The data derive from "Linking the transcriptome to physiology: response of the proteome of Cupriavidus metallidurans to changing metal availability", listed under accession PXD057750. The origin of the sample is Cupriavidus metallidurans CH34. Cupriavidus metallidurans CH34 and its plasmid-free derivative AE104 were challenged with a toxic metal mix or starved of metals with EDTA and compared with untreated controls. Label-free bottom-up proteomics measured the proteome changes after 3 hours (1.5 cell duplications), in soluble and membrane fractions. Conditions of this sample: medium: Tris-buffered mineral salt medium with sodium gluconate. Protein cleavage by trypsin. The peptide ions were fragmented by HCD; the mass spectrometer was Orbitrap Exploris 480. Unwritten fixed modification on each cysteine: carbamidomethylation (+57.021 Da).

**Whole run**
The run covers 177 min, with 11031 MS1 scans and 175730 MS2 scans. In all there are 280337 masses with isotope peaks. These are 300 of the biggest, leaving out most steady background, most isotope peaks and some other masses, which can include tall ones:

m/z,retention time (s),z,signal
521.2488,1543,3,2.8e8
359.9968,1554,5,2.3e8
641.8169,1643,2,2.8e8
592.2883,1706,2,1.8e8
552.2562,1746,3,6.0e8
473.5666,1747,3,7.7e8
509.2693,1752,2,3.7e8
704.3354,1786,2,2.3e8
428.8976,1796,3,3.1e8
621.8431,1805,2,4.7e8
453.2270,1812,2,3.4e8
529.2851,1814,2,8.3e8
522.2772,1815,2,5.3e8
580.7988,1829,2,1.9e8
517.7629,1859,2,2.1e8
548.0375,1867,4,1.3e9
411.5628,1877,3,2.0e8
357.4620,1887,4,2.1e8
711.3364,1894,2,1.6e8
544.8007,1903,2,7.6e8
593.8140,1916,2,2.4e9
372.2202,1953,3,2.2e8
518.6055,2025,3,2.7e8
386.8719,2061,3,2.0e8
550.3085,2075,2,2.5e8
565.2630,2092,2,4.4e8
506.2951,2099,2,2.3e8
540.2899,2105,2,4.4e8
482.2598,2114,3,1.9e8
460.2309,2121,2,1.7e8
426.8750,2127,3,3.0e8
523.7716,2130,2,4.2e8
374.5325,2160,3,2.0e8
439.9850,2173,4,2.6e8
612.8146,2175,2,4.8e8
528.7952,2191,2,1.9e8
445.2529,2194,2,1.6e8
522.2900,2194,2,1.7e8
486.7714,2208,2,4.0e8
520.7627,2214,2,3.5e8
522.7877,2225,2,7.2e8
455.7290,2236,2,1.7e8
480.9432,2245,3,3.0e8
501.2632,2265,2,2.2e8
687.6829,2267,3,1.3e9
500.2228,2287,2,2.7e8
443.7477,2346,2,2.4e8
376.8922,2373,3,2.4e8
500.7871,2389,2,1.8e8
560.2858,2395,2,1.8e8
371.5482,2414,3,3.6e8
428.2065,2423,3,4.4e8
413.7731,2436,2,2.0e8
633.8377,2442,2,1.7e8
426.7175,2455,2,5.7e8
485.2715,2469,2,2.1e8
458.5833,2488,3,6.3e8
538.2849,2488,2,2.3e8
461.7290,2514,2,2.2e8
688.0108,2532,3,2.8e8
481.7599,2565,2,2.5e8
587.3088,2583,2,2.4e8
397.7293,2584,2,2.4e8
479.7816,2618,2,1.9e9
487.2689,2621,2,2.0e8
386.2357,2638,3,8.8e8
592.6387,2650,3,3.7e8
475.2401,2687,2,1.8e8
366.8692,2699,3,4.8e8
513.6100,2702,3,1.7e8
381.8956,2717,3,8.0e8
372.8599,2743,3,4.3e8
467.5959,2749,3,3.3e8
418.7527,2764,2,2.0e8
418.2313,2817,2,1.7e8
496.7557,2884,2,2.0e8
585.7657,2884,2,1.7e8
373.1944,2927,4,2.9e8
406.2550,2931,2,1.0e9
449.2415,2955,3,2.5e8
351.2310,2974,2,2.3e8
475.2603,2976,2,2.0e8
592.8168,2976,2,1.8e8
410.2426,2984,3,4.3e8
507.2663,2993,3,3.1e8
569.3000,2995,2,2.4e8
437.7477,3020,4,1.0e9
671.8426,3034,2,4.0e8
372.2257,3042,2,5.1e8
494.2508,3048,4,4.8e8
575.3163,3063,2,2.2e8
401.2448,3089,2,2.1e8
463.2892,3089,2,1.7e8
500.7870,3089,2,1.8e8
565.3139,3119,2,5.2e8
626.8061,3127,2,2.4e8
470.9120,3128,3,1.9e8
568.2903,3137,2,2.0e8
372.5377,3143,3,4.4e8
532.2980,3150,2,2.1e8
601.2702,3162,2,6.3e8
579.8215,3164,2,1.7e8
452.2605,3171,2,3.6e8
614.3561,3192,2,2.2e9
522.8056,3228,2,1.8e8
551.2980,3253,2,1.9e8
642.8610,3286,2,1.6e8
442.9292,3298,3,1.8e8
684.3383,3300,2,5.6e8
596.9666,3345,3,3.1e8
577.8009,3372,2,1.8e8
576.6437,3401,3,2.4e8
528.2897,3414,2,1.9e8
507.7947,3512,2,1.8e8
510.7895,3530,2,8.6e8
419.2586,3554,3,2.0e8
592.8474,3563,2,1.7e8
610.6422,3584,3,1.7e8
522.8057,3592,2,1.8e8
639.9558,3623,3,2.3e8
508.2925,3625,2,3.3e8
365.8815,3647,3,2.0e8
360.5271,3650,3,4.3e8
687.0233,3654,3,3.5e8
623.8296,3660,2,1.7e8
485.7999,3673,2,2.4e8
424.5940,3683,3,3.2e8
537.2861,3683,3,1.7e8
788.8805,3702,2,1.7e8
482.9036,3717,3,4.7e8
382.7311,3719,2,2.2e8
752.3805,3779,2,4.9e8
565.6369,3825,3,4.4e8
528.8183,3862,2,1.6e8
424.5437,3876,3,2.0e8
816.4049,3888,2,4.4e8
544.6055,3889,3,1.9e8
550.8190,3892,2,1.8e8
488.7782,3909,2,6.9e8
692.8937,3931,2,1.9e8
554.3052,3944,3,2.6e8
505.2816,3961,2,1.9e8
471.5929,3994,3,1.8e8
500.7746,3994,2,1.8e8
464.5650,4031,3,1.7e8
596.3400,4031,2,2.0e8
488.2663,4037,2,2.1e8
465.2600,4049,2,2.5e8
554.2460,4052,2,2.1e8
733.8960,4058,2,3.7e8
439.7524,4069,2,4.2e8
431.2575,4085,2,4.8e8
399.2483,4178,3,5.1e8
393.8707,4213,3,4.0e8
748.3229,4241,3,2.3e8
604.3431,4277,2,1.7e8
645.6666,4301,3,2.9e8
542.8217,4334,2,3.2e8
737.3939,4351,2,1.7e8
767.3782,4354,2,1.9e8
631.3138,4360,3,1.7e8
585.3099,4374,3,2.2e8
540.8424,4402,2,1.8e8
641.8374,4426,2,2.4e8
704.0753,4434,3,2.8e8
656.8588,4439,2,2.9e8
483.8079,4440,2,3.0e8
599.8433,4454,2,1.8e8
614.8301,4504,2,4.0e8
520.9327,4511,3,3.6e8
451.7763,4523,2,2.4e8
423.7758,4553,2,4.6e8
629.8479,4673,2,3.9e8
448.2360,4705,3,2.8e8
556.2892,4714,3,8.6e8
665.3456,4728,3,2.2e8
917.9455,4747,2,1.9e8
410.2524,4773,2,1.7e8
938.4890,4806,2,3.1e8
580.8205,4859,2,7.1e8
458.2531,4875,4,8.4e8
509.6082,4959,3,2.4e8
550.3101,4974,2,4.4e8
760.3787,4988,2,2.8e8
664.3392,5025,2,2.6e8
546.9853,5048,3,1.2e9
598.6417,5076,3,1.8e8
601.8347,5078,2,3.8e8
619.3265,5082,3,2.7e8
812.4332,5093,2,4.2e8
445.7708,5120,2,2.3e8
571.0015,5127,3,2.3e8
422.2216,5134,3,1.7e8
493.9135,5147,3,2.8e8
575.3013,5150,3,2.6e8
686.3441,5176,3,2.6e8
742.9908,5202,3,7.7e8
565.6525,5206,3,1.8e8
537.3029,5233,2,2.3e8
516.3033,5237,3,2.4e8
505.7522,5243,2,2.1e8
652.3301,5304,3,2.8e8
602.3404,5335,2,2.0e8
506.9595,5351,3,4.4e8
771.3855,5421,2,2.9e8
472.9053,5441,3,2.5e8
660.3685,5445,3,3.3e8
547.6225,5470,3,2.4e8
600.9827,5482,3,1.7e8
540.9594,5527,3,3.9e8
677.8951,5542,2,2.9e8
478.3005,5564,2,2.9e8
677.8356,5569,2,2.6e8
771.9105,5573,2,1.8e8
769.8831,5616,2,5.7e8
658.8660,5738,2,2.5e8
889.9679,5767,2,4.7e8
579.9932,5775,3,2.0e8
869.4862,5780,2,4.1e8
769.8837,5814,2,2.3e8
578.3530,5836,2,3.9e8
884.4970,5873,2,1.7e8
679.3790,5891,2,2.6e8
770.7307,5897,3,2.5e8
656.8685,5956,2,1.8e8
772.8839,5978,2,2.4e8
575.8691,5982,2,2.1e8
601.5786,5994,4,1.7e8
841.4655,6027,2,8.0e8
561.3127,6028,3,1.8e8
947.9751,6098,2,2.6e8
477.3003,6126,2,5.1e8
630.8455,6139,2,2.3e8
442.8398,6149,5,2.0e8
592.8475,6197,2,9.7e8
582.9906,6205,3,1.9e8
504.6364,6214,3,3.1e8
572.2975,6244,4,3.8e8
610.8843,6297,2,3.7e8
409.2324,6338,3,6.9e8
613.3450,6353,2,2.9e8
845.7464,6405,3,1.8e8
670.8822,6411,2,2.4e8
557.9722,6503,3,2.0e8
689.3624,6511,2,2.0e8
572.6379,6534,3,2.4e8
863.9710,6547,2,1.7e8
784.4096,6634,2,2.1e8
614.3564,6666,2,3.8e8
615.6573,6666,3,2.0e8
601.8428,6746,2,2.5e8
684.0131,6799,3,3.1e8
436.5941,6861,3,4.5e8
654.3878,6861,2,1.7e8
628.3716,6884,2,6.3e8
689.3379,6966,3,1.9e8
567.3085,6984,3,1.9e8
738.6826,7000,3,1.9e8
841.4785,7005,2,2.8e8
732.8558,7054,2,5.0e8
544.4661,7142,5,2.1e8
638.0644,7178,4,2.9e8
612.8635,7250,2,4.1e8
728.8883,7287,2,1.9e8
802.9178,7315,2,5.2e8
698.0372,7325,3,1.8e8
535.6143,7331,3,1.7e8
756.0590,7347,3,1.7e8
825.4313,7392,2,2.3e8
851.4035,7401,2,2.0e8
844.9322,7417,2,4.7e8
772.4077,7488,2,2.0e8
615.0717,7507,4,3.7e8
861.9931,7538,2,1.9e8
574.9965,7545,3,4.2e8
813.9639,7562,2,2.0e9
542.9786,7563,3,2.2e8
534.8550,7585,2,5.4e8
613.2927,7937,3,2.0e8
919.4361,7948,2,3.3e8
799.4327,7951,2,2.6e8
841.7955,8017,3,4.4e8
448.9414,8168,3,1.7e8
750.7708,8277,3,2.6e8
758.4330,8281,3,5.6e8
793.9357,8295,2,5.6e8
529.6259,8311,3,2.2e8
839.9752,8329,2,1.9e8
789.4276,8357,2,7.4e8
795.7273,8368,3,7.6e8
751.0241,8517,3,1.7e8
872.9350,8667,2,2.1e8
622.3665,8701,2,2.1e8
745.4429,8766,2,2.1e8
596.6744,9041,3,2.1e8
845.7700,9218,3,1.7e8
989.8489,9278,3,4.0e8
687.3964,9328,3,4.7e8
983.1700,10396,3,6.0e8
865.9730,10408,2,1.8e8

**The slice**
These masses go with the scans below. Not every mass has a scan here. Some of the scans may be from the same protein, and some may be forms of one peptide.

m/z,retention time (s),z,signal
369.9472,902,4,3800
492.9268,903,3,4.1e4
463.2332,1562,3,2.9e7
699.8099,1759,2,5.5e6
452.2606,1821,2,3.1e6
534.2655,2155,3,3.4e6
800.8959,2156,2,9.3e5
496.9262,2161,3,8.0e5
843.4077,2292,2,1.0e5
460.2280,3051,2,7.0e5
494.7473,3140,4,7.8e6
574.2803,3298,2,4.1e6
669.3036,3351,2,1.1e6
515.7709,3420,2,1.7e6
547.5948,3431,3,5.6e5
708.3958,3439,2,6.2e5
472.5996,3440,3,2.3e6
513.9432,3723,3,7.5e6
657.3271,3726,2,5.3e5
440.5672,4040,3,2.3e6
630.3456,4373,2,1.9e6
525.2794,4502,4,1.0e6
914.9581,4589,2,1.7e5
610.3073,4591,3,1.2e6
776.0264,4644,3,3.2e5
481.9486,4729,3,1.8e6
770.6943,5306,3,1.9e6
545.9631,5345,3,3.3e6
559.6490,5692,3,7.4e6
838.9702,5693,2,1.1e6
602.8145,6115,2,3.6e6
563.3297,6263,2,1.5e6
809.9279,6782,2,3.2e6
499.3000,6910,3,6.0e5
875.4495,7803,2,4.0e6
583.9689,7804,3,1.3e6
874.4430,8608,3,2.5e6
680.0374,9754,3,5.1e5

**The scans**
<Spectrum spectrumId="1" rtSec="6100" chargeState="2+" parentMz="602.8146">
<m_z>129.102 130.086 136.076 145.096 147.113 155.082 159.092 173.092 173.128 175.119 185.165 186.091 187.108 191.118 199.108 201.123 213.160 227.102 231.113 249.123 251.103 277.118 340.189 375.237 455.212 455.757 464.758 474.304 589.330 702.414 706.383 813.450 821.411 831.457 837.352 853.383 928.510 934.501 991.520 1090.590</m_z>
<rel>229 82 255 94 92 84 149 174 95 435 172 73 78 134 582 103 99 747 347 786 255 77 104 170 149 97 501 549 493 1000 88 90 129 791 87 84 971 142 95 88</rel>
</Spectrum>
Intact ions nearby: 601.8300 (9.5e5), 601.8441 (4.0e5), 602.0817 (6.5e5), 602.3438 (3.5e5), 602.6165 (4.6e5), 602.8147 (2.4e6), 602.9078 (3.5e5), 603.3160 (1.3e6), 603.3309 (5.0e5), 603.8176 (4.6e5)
Peak labels: 702.414: y6 | 928.510: y8 | 831.457: y7 | 249.123: a2 | 227.102: PE internal | 199.108: PE-CO internal | 474.304: y4 | 464.758: y8(2+) | 589.330: y5 | 175.119: y1 | 375.237: y3 | 455.212: PELD internal | 340.189: PEL internal | 201.123: SL internal | 455.757: y8-H2O(2+) | 173.128: SL-CO internal | 813.450: y7-H2O | 187.108: VS internal | 277.118: b2
Candidates:
  EFPELDVSLR	firm

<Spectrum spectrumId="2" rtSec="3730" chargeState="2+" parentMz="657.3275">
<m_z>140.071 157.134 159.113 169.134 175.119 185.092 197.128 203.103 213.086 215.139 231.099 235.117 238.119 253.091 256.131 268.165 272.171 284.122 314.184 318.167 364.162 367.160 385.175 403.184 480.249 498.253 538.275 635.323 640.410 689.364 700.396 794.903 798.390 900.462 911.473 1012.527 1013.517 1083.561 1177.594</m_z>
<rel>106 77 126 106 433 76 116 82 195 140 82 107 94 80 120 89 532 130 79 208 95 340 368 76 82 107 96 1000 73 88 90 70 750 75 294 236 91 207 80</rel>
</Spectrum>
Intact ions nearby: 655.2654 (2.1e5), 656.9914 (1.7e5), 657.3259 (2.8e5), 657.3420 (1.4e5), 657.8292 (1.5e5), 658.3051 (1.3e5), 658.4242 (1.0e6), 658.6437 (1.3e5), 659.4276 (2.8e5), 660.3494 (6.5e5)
Peak labels: 635.323: y5 | 798.390: y6 | 272.171: y2 | 175.119: y1 | 385.175: b4-H2O | 911.473: y7 | 1012.527: y8 | 318.167: y5(2+) | 1083.561: y9 | 213.086: b2-H2O | 215.139: TI internal | 284.122: b3-H2O | 197.128: TI-H2O internal | 235.117: PH internal | 498.253: b5-H2O | 538.275: y4 | 364.162: PHE internal | 231.099: b2 | 203.103: a2 | 403.184: b4
Candidates:
  ETATIYPHEPR	firm

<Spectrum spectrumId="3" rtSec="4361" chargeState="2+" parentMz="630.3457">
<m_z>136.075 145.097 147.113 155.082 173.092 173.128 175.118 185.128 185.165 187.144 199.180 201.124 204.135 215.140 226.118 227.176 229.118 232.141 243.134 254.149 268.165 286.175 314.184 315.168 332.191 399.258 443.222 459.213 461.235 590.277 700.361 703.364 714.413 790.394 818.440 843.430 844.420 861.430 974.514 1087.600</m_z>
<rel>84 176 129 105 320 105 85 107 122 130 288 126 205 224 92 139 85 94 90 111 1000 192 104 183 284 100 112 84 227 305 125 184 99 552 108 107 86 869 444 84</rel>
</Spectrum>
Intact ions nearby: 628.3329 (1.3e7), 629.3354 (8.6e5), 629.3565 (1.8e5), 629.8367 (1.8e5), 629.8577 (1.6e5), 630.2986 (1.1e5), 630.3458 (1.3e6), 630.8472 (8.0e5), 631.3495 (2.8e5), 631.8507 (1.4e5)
Peak labels: 268.165: b3-H2O | 861.430: y8 | 790.394: y7 | 974.514: y9 | 173.092: b2 | 590.277: y5 | 199.180: IL-CO internal | 332.191: y3 | 461.235: y4 | 215.140: TI internal | 204.135: y2 | 286.175: b3 | 703.364: y6 | 315.168: y3-NH3 | 145.097: a2 | 227.176: IL internal | 187.144: TI-CO internal | 147.113: y1 | 201.124: SI internal | 443.222: y4-H2O | 185.128: LA internal | 843.430: y8-H2O | 155.082: b2-H2O | 173.128: SI-CO internal | 314.184: y3-H2O | 399.258: b4 | 243.134: IE internal | 1087.600: y10
Candidates:
  ATILASIEEQGK	firm

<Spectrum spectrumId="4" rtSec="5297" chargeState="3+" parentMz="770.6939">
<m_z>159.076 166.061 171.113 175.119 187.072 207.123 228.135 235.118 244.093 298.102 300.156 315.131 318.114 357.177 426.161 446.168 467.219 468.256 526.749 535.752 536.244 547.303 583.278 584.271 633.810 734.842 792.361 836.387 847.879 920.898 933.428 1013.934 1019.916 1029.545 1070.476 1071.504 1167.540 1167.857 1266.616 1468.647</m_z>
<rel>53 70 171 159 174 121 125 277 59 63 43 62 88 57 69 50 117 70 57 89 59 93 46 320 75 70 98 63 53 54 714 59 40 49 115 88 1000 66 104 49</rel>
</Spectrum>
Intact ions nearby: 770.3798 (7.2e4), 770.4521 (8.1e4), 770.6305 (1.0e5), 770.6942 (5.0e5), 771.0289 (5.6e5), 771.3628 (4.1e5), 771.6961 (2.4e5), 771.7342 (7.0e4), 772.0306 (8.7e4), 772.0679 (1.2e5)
Peak labels: 1167.540: y10 | 933.428: y8 | 584.271: y10(2+) | 235.118: PH internal | 187.072: GE internal | 171.113: b2 | 175.119: y1 | 228.135: GLG internal | 207.123: PH-CO internal | 467.219: y8(2+) | 1070.476: y9 | 1266.616: y11 | 792.361: y14(2+) | 547.303: y5 | 535.752: y9(2+) | 318.114: DAM internal | 633.810: y11(2+) | 734.842: y13(2+) | 836.387: y7 | 315.131: QDA internal | 244.093: QD internal | 1013.934: y18(2+) | 526.749: y9-H2O(2+) | 357.177: GLGE internal | 920.898: y16(2+) | 159.076: GE-CO internal | 847.879: y15-NH3(2+) | 446.168: QDAM internal | 300.156: LGE internal
Candidates:
  LGLGEEQDAMVPHPCEGMIAR	firm

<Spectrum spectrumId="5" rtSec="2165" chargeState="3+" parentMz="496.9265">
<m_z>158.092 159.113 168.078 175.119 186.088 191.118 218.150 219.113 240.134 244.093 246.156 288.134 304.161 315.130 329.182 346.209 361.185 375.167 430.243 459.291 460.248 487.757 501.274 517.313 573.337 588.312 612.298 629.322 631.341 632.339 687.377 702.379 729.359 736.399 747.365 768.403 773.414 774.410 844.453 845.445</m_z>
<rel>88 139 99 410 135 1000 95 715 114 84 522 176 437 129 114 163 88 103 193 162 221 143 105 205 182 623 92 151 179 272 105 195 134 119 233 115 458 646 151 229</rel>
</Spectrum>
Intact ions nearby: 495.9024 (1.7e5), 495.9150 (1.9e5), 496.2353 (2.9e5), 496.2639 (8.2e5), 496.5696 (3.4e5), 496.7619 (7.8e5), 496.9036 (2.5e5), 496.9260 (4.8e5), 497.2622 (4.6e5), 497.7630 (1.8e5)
Peak labels: 175.119: y1 | 632.339: y5 | 747.365: y6 | 517.313: y4 | 629.322: b6 | 487.757: y8(2+) | 729.359: y6-H2O | 240.134: b2-H2O | 612.298: b6-NH3 | 158.092: y1-NH3
Candidates:
  KEVTGNLDDTQLR	firm
Likely also present: FAANELQAK [z=2] - 218.150: y2 | 219.113: b2 | 346.209: y3 | 459.291: y4 | 702.379: y6 | 773.414: y7 | 844.453: y8

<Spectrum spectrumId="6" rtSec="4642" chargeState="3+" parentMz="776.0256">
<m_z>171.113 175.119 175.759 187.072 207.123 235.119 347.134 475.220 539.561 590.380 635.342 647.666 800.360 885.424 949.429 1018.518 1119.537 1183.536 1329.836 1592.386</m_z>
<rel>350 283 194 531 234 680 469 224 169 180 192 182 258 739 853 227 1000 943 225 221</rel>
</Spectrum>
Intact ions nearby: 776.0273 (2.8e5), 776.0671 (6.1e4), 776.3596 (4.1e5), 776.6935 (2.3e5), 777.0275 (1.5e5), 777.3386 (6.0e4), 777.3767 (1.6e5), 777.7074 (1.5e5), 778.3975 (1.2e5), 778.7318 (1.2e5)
Against scan 4, the neutral mass is about 16.00 Da heavier. Shared peaks include scan 4's b2 and y1. Shifted by that mass, divided by the ion's charge: scan 4's y8 to 949.429, y8(2+) to 475.220, y10 to 1183.536, y14(2+) to 800.360.
Peak labels: 1119.537: y10-CH4SO | 1183.536: y10 | 949.429: y8 | 885.424: y8-CH4SO | 171.113: b2 | 175.119: y1 | 800.360: y14(2+) | 475.220: y8(2+)
Candidates:
  LGLGEEQDAMVPHPCEGM[Oxidation]IAR	good

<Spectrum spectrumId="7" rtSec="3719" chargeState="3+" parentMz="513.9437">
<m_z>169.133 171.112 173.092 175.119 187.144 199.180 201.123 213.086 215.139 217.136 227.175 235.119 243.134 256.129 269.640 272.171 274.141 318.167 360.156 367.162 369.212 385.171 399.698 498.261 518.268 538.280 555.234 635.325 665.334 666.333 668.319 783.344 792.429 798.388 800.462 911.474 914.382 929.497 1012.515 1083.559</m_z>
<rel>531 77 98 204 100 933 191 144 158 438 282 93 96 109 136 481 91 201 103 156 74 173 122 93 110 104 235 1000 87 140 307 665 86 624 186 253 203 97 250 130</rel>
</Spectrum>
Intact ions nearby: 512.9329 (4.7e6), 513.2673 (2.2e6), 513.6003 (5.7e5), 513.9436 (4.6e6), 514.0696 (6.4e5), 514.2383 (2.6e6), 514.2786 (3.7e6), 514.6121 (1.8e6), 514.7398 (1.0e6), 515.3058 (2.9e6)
Compared with scan 2, the neutral mass is about 226.17 Da heavier. Shared peaks include that scan's y1, y2, y5, y5(2+), y6, y7, y8 and y9.
Peak labels: 635.325: y5 | 199.180: a2 | 798.388: y6 | 272.171: y2 | 227.175: b2 | 911.474: y7 | 1012.515: y8 | 175.119: y1 | 318.167: y5(2+) | 215.139: TI internal | 269.640: y4(2+) | 1083.559: y9 | 399.698: y6(2+) | 256.129: TAT-H2O internal | 187.144: TI-CO internal | 173.092: TA internal | 243.134: LE internal | 235.119: PH internal | 274.141: TAT internal
Candidates:
  LLETATIYPHEPR	firm

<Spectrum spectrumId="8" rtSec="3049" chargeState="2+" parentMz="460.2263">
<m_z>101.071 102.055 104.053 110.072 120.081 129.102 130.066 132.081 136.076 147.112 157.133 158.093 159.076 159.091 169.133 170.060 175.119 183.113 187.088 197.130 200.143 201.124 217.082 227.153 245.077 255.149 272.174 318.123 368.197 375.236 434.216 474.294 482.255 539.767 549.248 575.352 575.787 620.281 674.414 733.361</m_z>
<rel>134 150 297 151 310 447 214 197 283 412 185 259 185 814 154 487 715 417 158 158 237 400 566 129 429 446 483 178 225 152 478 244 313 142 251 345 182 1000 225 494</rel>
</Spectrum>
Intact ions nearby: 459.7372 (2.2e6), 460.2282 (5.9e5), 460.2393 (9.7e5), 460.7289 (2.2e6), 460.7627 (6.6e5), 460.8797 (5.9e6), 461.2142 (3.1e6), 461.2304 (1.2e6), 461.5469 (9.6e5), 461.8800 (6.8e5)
Peak labels: 620.281: y5 | 159.091: imm. W | 175.119: y1 | 733.361: y6 | 272.174: a2 | 434.216: y3 | 158.093: y1-NH3 | 549.248: y4 | 318.123: y2-NH3
Candidates:
  WLADVCR	firm

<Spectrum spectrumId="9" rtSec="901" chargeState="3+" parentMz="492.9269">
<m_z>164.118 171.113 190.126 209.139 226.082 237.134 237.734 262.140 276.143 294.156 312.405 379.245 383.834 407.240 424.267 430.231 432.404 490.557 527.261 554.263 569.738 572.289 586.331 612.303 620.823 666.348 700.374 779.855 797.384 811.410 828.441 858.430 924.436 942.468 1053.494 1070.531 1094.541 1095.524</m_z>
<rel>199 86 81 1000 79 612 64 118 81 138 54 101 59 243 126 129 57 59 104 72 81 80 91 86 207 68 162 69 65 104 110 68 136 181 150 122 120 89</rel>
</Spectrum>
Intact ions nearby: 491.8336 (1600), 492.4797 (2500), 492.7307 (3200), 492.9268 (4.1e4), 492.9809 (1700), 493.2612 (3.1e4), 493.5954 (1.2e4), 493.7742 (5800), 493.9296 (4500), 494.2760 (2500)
Peak labels: 209.139: a2 | 237.134: b2 | 407.240: b4 | 620.823: y11(2+) | 942.468: y8 | 700.374: y6 | 294.156: b3 | 430.231: y4 | 1070.531: y9 | 262.140: y2 | 828.441: y7 | 527.261: y9-NH3(2+) | 811.410: y7-NH3 | 379.245: a4 | 586.331: y5 | 612.303: y11-NH3(2+) | 171.113: GI internal | 276.143: b3-H2O
Candidates:
  HVGIQNQNRPADK	firm

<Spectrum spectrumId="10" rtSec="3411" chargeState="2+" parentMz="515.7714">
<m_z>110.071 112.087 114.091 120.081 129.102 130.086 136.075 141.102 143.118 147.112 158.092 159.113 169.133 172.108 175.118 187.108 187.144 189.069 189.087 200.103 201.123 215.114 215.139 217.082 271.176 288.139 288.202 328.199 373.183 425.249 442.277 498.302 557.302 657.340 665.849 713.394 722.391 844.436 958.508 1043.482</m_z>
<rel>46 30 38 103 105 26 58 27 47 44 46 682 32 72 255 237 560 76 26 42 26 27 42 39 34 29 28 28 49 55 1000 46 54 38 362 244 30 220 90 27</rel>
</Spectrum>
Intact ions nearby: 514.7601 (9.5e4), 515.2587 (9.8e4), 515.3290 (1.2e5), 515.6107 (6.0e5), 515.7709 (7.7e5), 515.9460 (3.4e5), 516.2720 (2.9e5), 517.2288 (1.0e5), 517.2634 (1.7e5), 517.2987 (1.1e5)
Peak labels: 442.277: y4 | 159.113: a2 | 175.118: y1 | 713.394: y7 | 187.108: b2 | 844.436: y8 | 189.069: MG internal | 425.249: y4-NH3 | 557.302: y5 | 158.092: y1-NH3 | 271.176: y2-NH3 | 112.087: imm. R-NH3 | 288.139: VMG internal | 328.199: y3-NH3 | 288.202: y2
Candidates:
  SVMGVDPGIR	firm

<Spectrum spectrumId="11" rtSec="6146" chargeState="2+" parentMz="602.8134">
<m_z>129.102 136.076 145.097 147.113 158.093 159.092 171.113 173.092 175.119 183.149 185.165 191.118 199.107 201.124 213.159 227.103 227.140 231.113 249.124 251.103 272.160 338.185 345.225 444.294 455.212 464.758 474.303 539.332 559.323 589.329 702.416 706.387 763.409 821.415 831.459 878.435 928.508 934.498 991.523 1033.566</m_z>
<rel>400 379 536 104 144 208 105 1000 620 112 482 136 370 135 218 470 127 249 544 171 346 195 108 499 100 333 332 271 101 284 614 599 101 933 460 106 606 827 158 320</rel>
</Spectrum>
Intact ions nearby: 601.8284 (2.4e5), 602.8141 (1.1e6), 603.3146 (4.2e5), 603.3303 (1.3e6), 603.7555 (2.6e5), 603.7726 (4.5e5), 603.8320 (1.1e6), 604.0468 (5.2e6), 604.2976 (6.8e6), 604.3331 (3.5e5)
The same precursor as scan 1. Shared peaks include that scan's y1, y4, y5, y6, y7, y8 and y8(2+).
Peak labels: 175.119: y1 | 702.416: y6 | 928.508: y8 | 249.124: a2 | 831.459: y7 | 464.758: y8(2+) | 474.303: y4 | 589.329: y5 | 158.093: y1-NH3 | 455.212: PELD internal
Candidates:
  EFPELDVSLR	firm
Likely also present: TAVIDFDVGLR [z=2] - 173.092: b2 | 272.160: b3 | 345.225: y3 | 444.294: y4 | 559.323: y5 | 706.387: y6 | 821.415: y7 | 934.498: y8 | 1033.566: y9

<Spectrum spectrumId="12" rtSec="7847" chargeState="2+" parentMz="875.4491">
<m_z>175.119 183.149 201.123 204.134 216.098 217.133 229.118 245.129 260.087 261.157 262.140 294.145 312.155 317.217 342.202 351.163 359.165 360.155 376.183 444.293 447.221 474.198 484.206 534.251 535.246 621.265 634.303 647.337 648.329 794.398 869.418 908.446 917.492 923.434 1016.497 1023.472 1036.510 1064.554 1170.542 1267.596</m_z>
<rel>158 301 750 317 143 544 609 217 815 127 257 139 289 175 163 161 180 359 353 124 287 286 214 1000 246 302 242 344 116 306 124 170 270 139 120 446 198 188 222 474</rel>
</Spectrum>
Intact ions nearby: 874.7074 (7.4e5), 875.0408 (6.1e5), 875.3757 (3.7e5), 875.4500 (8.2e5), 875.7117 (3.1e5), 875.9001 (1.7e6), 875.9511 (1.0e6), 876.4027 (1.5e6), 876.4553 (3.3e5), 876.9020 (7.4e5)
Peak labels: 201.123: a2 | 229.118: b2 | 204.134: y2 | 917.492: y9 | 1064.554: y10 | 317.217: y3 | 342.202: b3
Candidates:
  DILSEQFGETAELLGK	good

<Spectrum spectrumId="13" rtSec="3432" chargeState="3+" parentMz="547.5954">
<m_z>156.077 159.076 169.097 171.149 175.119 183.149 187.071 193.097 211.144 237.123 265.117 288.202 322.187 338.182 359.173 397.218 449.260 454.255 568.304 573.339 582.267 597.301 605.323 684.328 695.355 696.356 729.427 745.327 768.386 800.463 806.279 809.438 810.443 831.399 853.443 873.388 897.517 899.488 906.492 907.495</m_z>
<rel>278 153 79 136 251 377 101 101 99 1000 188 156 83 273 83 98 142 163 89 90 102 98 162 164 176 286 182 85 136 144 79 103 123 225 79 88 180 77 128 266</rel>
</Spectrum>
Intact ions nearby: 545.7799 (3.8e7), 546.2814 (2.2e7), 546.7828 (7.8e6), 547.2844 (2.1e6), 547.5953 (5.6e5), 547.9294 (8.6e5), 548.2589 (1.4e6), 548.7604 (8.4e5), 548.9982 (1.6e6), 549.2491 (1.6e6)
Peak labels: 175.119: y1 | 605.323: y5 | 288.202: y2 | 768.386: y6 | 582.267: b4 | 873.388: b6 | 745.327: b5
Candidates:
  FRDYYQYSETIR	good
Likely also present: TYFSAEAGLH [z=2] - 156.077: y1 | 265.117: b2 | 397.218: y4 | 597.301: y6 | 684.328: y7 | 831.399: y8

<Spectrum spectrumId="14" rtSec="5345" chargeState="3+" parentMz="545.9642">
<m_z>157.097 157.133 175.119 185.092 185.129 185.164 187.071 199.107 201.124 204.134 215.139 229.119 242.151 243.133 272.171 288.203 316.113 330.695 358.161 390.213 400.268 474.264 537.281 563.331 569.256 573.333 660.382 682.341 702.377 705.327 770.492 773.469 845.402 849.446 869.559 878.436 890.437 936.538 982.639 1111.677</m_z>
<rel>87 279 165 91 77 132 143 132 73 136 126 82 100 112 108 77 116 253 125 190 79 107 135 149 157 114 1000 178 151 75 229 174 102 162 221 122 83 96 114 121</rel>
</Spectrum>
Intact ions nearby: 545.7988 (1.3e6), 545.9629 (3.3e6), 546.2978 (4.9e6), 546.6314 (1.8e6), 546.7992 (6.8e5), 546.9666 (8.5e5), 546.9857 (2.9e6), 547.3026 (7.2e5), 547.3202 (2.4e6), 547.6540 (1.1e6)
Peak labels: 660.382: y5 | 330.695: y5(2+) | 682.341: b6-H2O | 773.469: y6 | 175.119: y1 | 569.256: b5-H2O | 563.331: y4 | 358.161: LED internal | 272.171: y2 | 845.402: b7-H2O | 936.538: y7 | 400.268: y3
Candidates:
  QTLEDLYLPYKPR	firm

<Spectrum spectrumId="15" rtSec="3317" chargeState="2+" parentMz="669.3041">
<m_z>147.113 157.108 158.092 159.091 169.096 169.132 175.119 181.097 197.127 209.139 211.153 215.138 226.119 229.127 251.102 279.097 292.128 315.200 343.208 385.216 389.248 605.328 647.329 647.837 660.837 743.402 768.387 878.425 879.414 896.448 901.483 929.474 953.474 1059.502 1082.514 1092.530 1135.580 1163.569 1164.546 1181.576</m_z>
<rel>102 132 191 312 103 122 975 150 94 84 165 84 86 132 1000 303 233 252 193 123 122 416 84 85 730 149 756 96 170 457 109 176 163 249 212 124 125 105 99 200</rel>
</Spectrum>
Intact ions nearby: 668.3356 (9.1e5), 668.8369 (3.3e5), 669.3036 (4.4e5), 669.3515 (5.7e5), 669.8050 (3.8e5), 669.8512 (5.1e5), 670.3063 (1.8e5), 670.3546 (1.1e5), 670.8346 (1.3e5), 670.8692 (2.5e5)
Against scan 13, the neutral mass is about 303.17 Da lighter. Shared peaks include scan 13's y1, y5 and y6. Shifted by that mass: that scan's b4 to 279.097 (b2 here).
Peak labels: 251.102: a2 | 175.119: y1 | 768.387: y6 | 896.448: y7 | 605.328: y5 | 279.097: b2 | 1059.502: y8 | 292.128: YQ internal | 158.092: y1-NH3 | 879.414: y7-NH3 | 157.108: y1-H2O | 389.248: y3 | 878.425: y7-H2O | 197.127: TI-H2O internal | 215.138: TI internal
Candidates:
  DYYQYSETIR	firm

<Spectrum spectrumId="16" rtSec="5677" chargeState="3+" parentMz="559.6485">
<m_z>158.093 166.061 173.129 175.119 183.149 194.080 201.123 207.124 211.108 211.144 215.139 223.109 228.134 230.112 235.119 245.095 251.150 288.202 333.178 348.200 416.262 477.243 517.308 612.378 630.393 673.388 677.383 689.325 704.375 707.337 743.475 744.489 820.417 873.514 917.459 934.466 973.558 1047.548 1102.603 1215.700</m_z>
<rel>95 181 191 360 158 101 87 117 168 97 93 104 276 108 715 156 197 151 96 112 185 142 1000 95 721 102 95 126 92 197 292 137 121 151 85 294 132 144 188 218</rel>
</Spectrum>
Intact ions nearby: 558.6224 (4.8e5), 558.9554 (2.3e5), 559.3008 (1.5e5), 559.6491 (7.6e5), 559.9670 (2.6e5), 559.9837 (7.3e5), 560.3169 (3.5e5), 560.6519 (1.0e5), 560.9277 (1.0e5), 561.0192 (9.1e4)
Peak labels: 517.308: y4 | 630.393: y5 | 235.119: PH internal | 175.119: y1 | 934.466: b8 | 743.475: y6 | 228.134: b2 | 1215.700: y10 | 251.150: HL internal | 707.337: PHLETE internal | 1102.603: y9 | 416.262: y3 | 211.108: b2-NH3 | 288.202: y2 | 1047.548: b9 | 477.243: PHLE internal | 973.558: y8 | 207.124: PH-CO internal | 348.200: PHL internal | 230.112: TQ internal | 223.109: b4-NH3(2+) | 158.093: y1-NH3 | 612.378: y5-H2O | 215.139: LT internal | 704.375: b6
Candidates:
  VQPHLETELLTQLR	firm

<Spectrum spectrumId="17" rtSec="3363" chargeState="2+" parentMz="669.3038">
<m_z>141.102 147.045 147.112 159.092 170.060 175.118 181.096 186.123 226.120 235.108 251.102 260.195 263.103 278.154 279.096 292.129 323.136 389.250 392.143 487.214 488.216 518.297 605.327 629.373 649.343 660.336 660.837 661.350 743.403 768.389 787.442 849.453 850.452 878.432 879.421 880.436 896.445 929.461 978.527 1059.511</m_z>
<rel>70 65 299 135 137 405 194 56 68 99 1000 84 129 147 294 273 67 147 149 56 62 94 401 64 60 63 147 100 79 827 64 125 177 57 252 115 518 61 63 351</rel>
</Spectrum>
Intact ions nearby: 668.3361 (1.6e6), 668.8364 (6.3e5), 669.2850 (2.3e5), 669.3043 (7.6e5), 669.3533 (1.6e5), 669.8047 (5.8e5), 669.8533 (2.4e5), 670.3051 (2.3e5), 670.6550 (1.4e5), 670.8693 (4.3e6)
The same precursor as scan 15. The peaks in common include that scan's b2, y1, y3, y5, y6, y7 and y8.
Peak labels: 251.102: a2 | 768.389: y6 | 896.445: y7 | 175.118: y1 | 605.327: y5 | 1059.511: y8 | 279.096: b2 | 292.129: YQ internal | 879.421: y7-NH3 | 389.250: y3 | 518.297: y4 | 878.432: y7-H2O
Candidates:
  DYYQYSETIR	firm

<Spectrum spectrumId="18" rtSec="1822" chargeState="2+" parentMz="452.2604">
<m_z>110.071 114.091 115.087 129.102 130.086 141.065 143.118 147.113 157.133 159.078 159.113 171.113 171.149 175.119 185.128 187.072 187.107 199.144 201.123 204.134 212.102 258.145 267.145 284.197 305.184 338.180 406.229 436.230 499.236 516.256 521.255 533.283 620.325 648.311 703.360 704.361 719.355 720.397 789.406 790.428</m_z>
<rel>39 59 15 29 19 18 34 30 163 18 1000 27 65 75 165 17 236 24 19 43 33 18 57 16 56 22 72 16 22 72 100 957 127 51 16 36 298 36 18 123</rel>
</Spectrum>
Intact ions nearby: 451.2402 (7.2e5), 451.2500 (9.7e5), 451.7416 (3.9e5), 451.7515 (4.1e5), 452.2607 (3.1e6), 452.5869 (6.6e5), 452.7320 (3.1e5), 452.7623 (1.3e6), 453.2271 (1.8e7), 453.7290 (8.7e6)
Peak labels: 187.107: y2-NH3 | 185.128: b2 | 157.133: a2 | 620.325: y6 | 790.428: y8 | 521.255: y5 | 406.229: y4 | 305.184: y3 | 204.134: y2 | 147.113: y1 | 129.102: y1-H2O | 130.086: y1-NH3 | 284.197: b3
Candidates:
  IAVVDTTGK	firm
Likely also present: SVADPNFR [z=2] - 175.119: y1 | 258.145: b3 | 436.230: y3 | 533.283: y4 | 648.311: y5

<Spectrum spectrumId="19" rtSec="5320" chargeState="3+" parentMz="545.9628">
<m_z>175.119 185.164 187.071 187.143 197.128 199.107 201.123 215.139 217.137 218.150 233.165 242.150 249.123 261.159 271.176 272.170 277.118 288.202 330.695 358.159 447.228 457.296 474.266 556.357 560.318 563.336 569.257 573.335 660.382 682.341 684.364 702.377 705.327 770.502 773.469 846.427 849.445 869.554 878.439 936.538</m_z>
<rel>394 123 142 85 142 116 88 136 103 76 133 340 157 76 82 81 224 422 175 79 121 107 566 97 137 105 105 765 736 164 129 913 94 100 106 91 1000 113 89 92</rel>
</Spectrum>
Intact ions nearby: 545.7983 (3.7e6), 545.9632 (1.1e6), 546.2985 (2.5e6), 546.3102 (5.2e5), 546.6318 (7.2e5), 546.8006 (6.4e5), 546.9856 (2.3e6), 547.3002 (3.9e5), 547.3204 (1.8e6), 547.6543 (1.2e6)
Same precursor as scan 14 and at about the same time. The peaks in common include scan 14's y1, y2, y4, y5, y5(2+), y6 and y7.
Peak labels: 660.382: y5 | 175.119: y1 | 330.695: y5(2+) | 682.341: b6-H2O | 773.469: y6 | 563.336: y4 | 569.257: b5-H2O | 936.538: y7 | 272.170: y2 | 358.159: LED internal
Candidates:
  QTLEDLYLPYKPR	firm
Likely also present: AGLFEVGEIR [z=2] - 242.150: b3 | 288.202: y2 | 474.266: y4 | 573.335: y5 | 702.377: y6 | 849.445: y7

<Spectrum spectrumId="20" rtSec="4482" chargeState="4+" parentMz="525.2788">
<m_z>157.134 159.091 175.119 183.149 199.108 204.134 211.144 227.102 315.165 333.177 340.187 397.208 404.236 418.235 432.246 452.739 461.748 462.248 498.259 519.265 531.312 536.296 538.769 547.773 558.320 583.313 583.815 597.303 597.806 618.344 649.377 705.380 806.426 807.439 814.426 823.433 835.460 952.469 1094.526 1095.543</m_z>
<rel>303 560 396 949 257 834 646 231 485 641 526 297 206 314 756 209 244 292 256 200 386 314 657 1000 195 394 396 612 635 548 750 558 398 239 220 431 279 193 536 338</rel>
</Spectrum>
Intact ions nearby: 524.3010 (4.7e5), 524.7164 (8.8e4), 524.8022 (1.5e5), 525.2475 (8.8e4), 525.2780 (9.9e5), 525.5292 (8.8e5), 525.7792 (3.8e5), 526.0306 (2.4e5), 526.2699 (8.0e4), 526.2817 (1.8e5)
Peak labels: 547.773: b9(2+) | 204.134: y2 | 432.246: y4 | 649.377: b5 | 538.769: b9-H2O(2+) | 333.177: y3 | 597.806: b10(2+) iso1 | 597.303: b10(2+) | 159.091: imm. W | 705.380: y7 | 618.344: y6 | 1094.526: b9 | 315.165: y3-H2O | 806.426: y8 | 531.312: y5 | 418.235: b6(2+) | 536.296: b4 | 835.460: b6 | 461.748: b7(2+) | 452.739: b7-H2O(2+) | 519.265: b8(2+)
Candidates:
  LREHLWSN[Deamidated]GVVTSSVVEGK	firm

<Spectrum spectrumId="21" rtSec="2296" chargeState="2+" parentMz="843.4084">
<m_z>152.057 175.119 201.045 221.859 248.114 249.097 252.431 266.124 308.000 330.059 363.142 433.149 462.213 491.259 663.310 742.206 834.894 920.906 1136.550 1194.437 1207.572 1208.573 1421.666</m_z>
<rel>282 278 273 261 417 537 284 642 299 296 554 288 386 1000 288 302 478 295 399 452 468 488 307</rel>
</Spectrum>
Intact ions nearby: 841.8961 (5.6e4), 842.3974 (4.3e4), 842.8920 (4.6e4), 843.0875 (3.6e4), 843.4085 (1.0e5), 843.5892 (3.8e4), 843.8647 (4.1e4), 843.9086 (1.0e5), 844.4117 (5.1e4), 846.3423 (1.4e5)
Peak labels: 491.259: y5 | 266.124: b2 | 363.142: b3-NH3 | 249.097: b2-NH3 | 1208.573: y12 iso1 | 834.894: precursor-NH3(2+) | 1207.572: y12 | 248.114: b2-H2O | 1136.550: y11 | 462.213: b4-NH3 | 663.310: y7 | 175.119: y1
Candidates:
  QHNVALCSIGN[Deamidated]GTASR	good

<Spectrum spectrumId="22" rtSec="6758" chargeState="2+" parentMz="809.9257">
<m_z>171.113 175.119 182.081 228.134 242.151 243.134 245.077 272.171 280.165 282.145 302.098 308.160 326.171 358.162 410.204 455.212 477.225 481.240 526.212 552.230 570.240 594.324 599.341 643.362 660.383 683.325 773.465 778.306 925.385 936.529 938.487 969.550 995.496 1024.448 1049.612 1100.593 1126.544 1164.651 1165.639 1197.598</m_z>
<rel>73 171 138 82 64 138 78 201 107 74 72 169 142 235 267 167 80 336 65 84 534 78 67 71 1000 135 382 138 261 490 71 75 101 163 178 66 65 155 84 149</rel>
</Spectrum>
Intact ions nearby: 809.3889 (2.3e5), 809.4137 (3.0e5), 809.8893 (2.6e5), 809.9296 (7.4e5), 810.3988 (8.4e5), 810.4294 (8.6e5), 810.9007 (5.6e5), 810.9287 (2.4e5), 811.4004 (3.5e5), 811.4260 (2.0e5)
Compared with scan 19, this peptide measures about 17.03 Da lighter. Shared peaks include that scan's y1, y2, y5, y6 and y7.
Peak labels: 660.383: y5 | 570.240: b5 | 936.529: y7 | 773.465: y6 | 358.162: LED internal | 272.171: y2 | 1049.612: y8 | 175.119: y1 | 308.160: b3-H2O | 455.212: b4 | 326.171: b3 | 243.134: LE internal | 683.325: b6 | 552.230: b5-H2O | 245.077: ED internal | 643.362: y5-NH3
Candidates:
  [Gln->pyro-Glu]-QTLEDLYLPYKPR	firm

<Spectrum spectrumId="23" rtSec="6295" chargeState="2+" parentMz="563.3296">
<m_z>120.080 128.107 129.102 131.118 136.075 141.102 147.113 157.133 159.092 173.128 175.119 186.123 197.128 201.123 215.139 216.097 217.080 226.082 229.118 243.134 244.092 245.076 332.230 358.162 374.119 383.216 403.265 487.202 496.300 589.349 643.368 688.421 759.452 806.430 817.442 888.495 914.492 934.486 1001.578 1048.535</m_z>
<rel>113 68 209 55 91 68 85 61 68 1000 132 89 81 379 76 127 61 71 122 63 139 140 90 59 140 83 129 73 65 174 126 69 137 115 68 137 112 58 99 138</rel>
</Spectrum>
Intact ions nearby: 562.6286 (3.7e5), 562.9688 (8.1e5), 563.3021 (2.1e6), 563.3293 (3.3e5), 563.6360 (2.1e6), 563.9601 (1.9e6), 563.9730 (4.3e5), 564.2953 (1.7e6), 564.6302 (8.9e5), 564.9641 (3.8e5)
Peak labels: 129.102: y1-H2O | 147.113: y1
Candidates:
  LQDPLAELVK	tentative

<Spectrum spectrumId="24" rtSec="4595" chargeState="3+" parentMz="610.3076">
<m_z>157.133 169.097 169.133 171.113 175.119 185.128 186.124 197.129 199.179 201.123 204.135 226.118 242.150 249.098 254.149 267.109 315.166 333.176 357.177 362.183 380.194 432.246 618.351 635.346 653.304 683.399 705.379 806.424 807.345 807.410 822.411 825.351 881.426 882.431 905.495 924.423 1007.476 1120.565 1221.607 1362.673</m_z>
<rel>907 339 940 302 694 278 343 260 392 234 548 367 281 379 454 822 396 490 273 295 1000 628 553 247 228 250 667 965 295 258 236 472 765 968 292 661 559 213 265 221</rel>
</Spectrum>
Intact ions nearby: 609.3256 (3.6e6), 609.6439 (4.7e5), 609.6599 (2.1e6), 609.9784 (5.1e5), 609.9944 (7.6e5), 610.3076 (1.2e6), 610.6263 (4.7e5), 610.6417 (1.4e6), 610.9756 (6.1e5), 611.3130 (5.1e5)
Compared with scan 20, this peptide measures about 269.19 Da lighter. Shared peaks include scan 20's y2, y3, y4, y6, y7 and y8. Shifted by that mass: that scan's b4 to 267.109 (b2 here), b5 to 380.194 (b3 here), b9 to 825.351 (b7 here).
Peak labels: 380.194: b3 | 806.424: y8 | 267.109: b2 | 705.379: y7 | 924.423: b8 | 432.246: y4 | 618.351: y6 | 204.135: y2 | 333.176: y3 | 825.351: b7 | 315.166: y3-H2O | 249.098: b2-H2O | 186.124: y2-H2O | 362.183: b3-H2O | 807.345: b7-H2O | 905.495: y9 | 201.123: VT internal | 653.304: b5
Candidates:
  EHLWSN[Deamidated]GVVTSSVVEGK	good

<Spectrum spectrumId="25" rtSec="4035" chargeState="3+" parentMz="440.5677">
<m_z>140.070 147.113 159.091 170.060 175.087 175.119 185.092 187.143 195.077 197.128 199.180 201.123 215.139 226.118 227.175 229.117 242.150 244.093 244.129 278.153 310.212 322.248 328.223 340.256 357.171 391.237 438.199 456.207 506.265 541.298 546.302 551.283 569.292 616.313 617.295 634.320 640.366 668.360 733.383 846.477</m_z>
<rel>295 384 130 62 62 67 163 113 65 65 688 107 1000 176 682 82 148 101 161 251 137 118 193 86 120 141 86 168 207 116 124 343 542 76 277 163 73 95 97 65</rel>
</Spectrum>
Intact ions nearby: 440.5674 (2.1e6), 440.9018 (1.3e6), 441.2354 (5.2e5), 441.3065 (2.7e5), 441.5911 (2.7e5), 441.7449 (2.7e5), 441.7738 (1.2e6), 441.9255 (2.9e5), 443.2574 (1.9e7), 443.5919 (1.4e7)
Peak labels: 569.292: b5-H2O | 147.113: y1 | 617.295: y5-NH3 | 278.153: y2 | 506.265: y4 | 456.207: b4-H2O | 634.320: y5 | 391.237: y3 | 733.383: y6 | 668.360: b6-H2O | 616.313: y5-H2O | 846.477: y7
Candidates:
  ETDKLVQDLMK	firm

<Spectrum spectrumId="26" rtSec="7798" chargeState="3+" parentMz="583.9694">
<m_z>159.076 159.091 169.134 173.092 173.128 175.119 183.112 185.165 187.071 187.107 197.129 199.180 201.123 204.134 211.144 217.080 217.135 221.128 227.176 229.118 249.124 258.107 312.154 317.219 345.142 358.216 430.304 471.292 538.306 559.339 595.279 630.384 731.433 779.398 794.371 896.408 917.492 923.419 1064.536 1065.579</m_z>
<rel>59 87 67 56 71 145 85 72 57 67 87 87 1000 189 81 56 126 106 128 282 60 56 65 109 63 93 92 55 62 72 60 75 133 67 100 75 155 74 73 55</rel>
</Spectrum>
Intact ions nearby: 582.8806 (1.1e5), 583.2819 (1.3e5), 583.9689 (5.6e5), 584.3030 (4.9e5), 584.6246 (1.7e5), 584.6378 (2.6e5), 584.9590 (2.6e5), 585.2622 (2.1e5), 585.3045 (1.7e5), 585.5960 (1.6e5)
The same neutral mass as scan 12, at another charge. Recurring here: that scan's b2, y2, y3 and y9.
Peak labels: 201.123: a2 | 229.118: b2 | 204.134: y2 | 917.492: y9 | 731.433: y7 | 227.176: IL internal | 317.219: y3 | 430.304: y4 | 199.180: IL-CO internal | 630.384: y6 | 559.339: y5 | 187.107: y2-NH3 | 345.142: SEQ internal | 159.076: GE-CO internal | 187.071: GE internal | 217.080: SE internal | 258.107: EQ internal | 173.092: TA internal
Candidates:
  DILSEQFGETAELLGK	firm

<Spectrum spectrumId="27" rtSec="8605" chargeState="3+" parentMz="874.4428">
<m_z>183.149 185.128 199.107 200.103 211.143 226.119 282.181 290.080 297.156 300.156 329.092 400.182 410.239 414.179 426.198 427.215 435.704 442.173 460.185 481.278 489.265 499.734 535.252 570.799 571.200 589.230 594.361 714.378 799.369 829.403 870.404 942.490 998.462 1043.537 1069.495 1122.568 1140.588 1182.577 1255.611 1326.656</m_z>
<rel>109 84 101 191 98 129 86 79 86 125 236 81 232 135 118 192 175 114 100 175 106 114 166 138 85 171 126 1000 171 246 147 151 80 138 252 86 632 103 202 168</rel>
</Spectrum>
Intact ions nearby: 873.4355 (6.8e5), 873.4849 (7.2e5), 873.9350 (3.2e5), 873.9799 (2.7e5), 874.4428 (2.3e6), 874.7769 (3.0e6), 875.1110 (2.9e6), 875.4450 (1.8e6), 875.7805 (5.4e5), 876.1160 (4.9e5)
Peak labels: 714.378: y7 | 1140.588: y11 | 1069.495: b10 | 829.403: y8 | 329.092: b3-H2O | 410.239: PLAQ internal | 1255.611: y12 | 427.215: DPTL internal | 200.103: AQ internal | 481.278: PLAQA internal | 589.230: b5 | 799.369: b7 | 1326.656: y13 | 942.490: y9 | 870.404: b8 | 1043.537: y10 | 570.799: y11(2+) | 226.119: PQ internal | 594.361: PLAQAL internal | 300.156: y6-H2O(2+) | 426.198: PQAE internal | 442.173: b4-H2O | 183.149: PL-CO internal | 489.265: y5 | 1182.577: b11 | 199.107: PT internal | 460.185: b4 | 211.143: PL internal | 297.156: PQA internal | 282.181: PLA internal | 1122.568: y11-H2O | 185.128: LA internal | 400.182: QAEA internal | 998.462: b9 | 290.080: b2
Candidates:
  ECGLEPLAQALLADPTLDPQAEAAK	firm

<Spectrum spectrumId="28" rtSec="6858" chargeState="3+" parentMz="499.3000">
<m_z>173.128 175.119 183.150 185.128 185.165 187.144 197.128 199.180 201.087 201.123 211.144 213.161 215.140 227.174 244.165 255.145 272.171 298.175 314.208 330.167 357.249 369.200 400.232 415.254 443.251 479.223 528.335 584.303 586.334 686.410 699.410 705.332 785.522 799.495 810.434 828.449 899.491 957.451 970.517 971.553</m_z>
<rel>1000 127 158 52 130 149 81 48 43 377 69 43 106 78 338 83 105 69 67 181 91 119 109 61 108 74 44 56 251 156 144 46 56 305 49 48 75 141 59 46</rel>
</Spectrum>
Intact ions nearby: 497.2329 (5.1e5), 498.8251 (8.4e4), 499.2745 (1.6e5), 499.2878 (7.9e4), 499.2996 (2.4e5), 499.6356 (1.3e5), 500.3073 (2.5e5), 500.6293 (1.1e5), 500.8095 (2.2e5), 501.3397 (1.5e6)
Peak labels: 586.334: y5 | 330.167: ELS internal | 699.410: y6 | 185.165: a2 | 175.119: y1 | 400.232: y3 | 272.171: y2 | 255.145: y2-NH3 | 899.491: y8 | 314.208: SLI internal | 970.517: y9 | 810.434: y7-H2O | 828.449: y7 | 213.161: b2
Candidates:
  IVSLIAAELSVQPR	firm

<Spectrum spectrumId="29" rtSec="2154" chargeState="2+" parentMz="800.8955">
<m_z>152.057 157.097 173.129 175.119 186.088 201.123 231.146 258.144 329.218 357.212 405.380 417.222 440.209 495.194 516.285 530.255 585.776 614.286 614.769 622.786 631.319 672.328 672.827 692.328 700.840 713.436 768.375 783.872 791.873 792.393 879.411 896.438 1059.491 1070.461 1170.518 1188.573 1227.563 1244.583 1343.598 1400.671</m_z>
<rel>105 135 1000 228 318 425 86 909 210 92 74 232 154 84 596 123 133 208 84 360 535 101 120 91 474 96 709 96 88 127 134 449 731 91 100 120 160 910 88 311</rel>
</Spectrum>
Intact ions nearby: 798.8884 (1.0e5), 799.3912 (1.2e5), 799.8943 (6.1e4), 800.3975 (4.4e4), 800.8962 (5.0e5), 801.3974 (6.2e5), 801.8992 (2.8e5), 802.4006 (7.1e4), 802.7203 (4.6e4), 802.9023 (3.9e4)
Peak labels: 173.129: a2 | 1244.583: y10 | 258.144: b3 | 1059.491: y8 | 768.375: y6 | 516.285: y4 | 631.319: y5 | 700.840: y12(2+) | 896.438: y7 | 201.123: b2 | 622.786: y10(2+) | 186.088: GQ internal | 1400.671: y12 | 417.222: y3 | 175.119: y1 | 329.218: a4 | 614.286: y5-NH3 | 1227.563: y10-NH3 | 440.209: y7-NH3(2+) | 157.097: GV internal | 879.411: y7-NH3 | 585.776: y9-NH3(2+) | 792.393: precursor-NH3(2+) | 530.255: y8(2+) | 672.827: y11(2+) iso1 | 672.328: y11(2+) | 1170.518: y9-NH3 | 357.212: b4 | 692.328: y12-NH3(2+)
Candidates:
  SIGVGQYQHDVNQR	firm

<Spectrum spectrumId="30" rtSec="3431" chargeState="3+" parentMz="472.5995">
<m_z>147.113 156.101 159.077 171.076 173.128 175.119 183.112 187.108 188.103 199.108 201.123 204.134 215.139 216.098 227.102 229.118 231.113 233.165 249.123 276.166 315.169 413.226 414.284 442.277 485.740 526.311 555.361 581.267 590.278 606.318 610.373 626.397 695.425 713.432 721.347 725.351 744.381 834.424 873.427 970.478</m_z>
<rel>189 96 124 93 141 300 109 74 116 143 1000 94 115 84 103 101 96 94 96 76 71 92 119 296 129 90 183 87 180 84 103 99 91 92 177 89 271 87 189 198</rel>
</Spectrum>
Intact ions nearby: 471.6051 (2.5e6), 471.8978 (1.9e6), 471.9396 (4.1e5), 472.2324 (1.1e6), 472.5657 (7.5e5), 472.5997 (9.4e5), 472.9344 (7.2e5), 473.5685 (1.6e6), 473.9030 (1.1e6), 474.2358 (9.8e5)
Relative to scan 3, this peptide measures about 156.10 Da heavier. Recurring here: scan 3's y1, y2 and y5. Shifted by that mass: that scan's b3 to 442.277 (b4 here), b4 to 555.361 (b5 here).
Peak labels: 442.277: b4 | 147.113: y1 | 555.361: b5 | 590.278: y5 | 414.284: a4 | 626.397: b6 | 204.134: y2 | 713.432: b7 | 695.425: b7-H2O | 187.108: y2-NH3 | 315.169: y3-NH3
Candidates:
  RATILASIEEQGK	firm

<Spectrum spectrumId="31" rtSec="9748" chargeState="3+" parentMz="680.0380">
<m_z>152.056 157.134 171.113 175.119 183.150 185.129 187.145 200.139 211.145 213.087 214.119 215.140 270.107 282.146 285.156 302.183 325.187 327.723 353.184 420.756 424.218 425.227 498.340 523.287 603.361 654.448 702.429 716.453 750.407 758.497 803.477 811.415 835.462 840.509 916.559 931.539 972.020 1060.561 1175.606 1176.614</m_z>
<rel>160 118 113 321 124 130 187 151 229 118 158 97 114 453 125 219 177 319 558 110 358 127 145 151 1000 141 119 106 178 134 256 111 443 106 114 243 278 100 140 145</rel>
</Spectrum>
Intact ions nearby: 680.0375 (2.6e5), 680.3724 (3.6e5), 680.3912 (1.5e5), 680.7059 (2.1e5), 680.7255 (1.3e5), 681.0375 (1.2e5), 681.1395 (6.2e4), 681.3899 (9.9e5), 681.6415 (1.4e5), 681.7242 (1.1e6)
Peak labels: 603.361: y5 | 353.184: b4 | 282.146: b3 | 424.218: b5 | 175.119: y1 | 803.477: y7 | 931.539: y9 | 302.183: y5(2+) | 750.407: b8 | 325.187: a4 | 214.119: VN internal | 523.287: b6 | 1176.614: y11 iso1 | 1175.606: y11 | 185.129: IA internal | 285.156: AVN internal | 702.429: y6 | 157.134: IA-CO internal | 171.113: VA internal
Candidates:
  [Gln->pyro-Glu]-QVAAAVNLLDEGATVPFIAR	firm

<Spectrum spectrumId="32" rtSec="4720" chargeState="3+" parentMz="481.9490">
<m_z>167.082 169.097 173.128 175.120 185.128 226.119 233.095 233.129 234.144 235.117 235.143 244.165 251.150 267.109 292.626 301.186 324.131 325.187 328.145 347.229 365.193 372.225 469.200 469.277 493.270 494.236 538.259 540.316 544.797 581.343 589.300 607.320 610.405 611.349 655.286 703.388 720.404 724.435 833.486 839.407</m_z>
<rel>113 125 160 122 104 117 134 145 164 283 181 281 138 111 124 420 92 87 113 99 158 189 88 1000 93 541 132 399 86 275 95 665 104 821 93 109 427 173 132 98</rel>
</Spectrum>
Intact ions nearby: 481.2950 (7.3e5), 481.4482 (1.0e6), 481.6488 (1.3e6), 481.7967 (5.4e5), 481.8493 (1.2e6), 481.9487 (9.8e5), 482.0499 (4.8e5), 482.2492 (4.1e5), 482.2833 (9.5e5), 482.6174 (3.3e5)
Peak labels: 469.277: y5 | 611.349: y7 | 607.320: b5 | 494.236: b4 | 720.404: b6 | 301.186: y3 | 540.316: y6 | 244.165: y2 | 372.225: y4 | 235.143: y5(2+) | 724.435: y8 | 365.193: b3 | 251.150: LH internal | 833.486: b7 | 169.097: AP internal | 226.119: PAG internal | 267.109: HE internal | 185.128: LA internal
Candidates:
  NLHELLLAAPAGPK	firm

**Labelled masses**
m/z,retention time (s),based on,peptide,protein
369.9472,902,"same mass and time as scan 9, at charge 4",HVGIQNQNRPADK,yhgF
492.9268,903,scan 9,HVGIQNQNRPADK,yhgF
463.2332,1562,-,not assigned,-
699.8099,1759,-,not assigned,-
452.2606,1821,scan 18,IAVVDTTGK,yhgF
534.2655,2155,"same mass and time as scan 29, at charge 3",SIGVGQYQHDVNQR,yhgF
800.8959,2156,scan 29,SIGVGQYQHDVNQR,yhgF
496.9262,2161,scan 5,KEVTGNLDDTQLR,yhgF
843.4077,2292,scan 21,QHNVALCSIGN[Deamidated]GTASR,yhgF
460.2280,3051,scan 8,WLADVCR,yhgF
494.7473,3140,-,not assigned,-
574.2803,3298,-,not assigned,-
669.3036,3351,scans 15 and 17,DYYQYSETIR,yhgF
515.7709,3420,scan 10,SVMGVDPGIR,yhgF
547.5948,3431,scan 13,FRDYYQYSETIR,yhgF
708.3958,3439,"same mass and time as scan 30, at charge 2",RATILASIEEQGK,yhgF
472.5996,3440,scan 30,RATILASIEEQGK,yhgF
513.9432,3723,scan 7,LLETATIYPHEPR,yhgF
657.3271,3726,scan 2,ETATIYPHEPR,yhgF
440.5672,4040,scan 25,ETDKLVQDLMK,yhgF
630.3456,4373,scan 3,ATILASIEEQGK,yhgF
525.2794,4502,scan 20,LREHLWSN[Deamidated]GVVTSSVVEGK,yhgF
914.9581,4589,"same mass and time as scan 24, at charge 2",EHLWSN[Deamidated]GVVTSSVVEGK,yhgF
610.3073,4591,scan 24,EHLWSN[Deamidated]GVVTSSVVEGK,yhgF
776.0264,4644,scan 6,LGLGEEQDAMVPHPCEGM[Oxidation]IAR,yhgF
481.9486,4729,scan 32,NLHELLLAAPAGPK,yhgF
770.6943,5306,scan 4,LGLGEEQDAMVPHPCEGMIAR,yhgF
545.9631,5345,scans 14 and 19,QTLEDLYLPYKPR,yhgF
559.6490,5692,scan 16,VQPHLETELLTQLR,yhgF
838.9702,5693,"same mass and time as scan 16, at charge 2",VQPHLETELLTQLR,yhgF
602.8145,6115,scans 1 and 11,EFPELDVSLR,yhgF
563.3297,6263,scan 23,LQDPLAELVK (only a guess),"yhgF, if the peptide is right"
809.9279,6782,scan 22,[Gln->pyro-Glu]-QTLEDLYLPYKPR,yhgF
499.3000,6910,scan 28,IVSLIAAELSVQPR,yhgF
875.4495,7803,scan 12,DILSEQFGETAELLGK,yhgF
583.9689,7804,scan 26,DILSEQFGETAELLGK,yhgF
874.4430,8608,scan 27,ECGLEPLAQALLADPTLDPQAEAAK,yhgF
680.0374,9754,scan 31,[Gln->pyro-Glu]-QVAAAVNLLDEGATVPFIAR,yhgF

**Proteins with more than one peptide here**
- Scans 1, 2, 3, 4, 5, 6, 7, 8, 9, 10, 11, 12, 13, 14, 15, 16, 17, 18, 19, 20, 21, 22, 24, 25, 26, 27, 28, 29, 30, 31 and 32: 25 peptides of RNA-binding transcription accessory protein (yhgF, Q1LP08). These scans cover residues 12-45, 48-60, 76-88, 104-116, 126-150, 174-208, 216-227, 250-290, 297-310, 324-347, 352-373, 389-415, 444-453 and 476-489 of its 787 residues. Scan 23 may belong here too.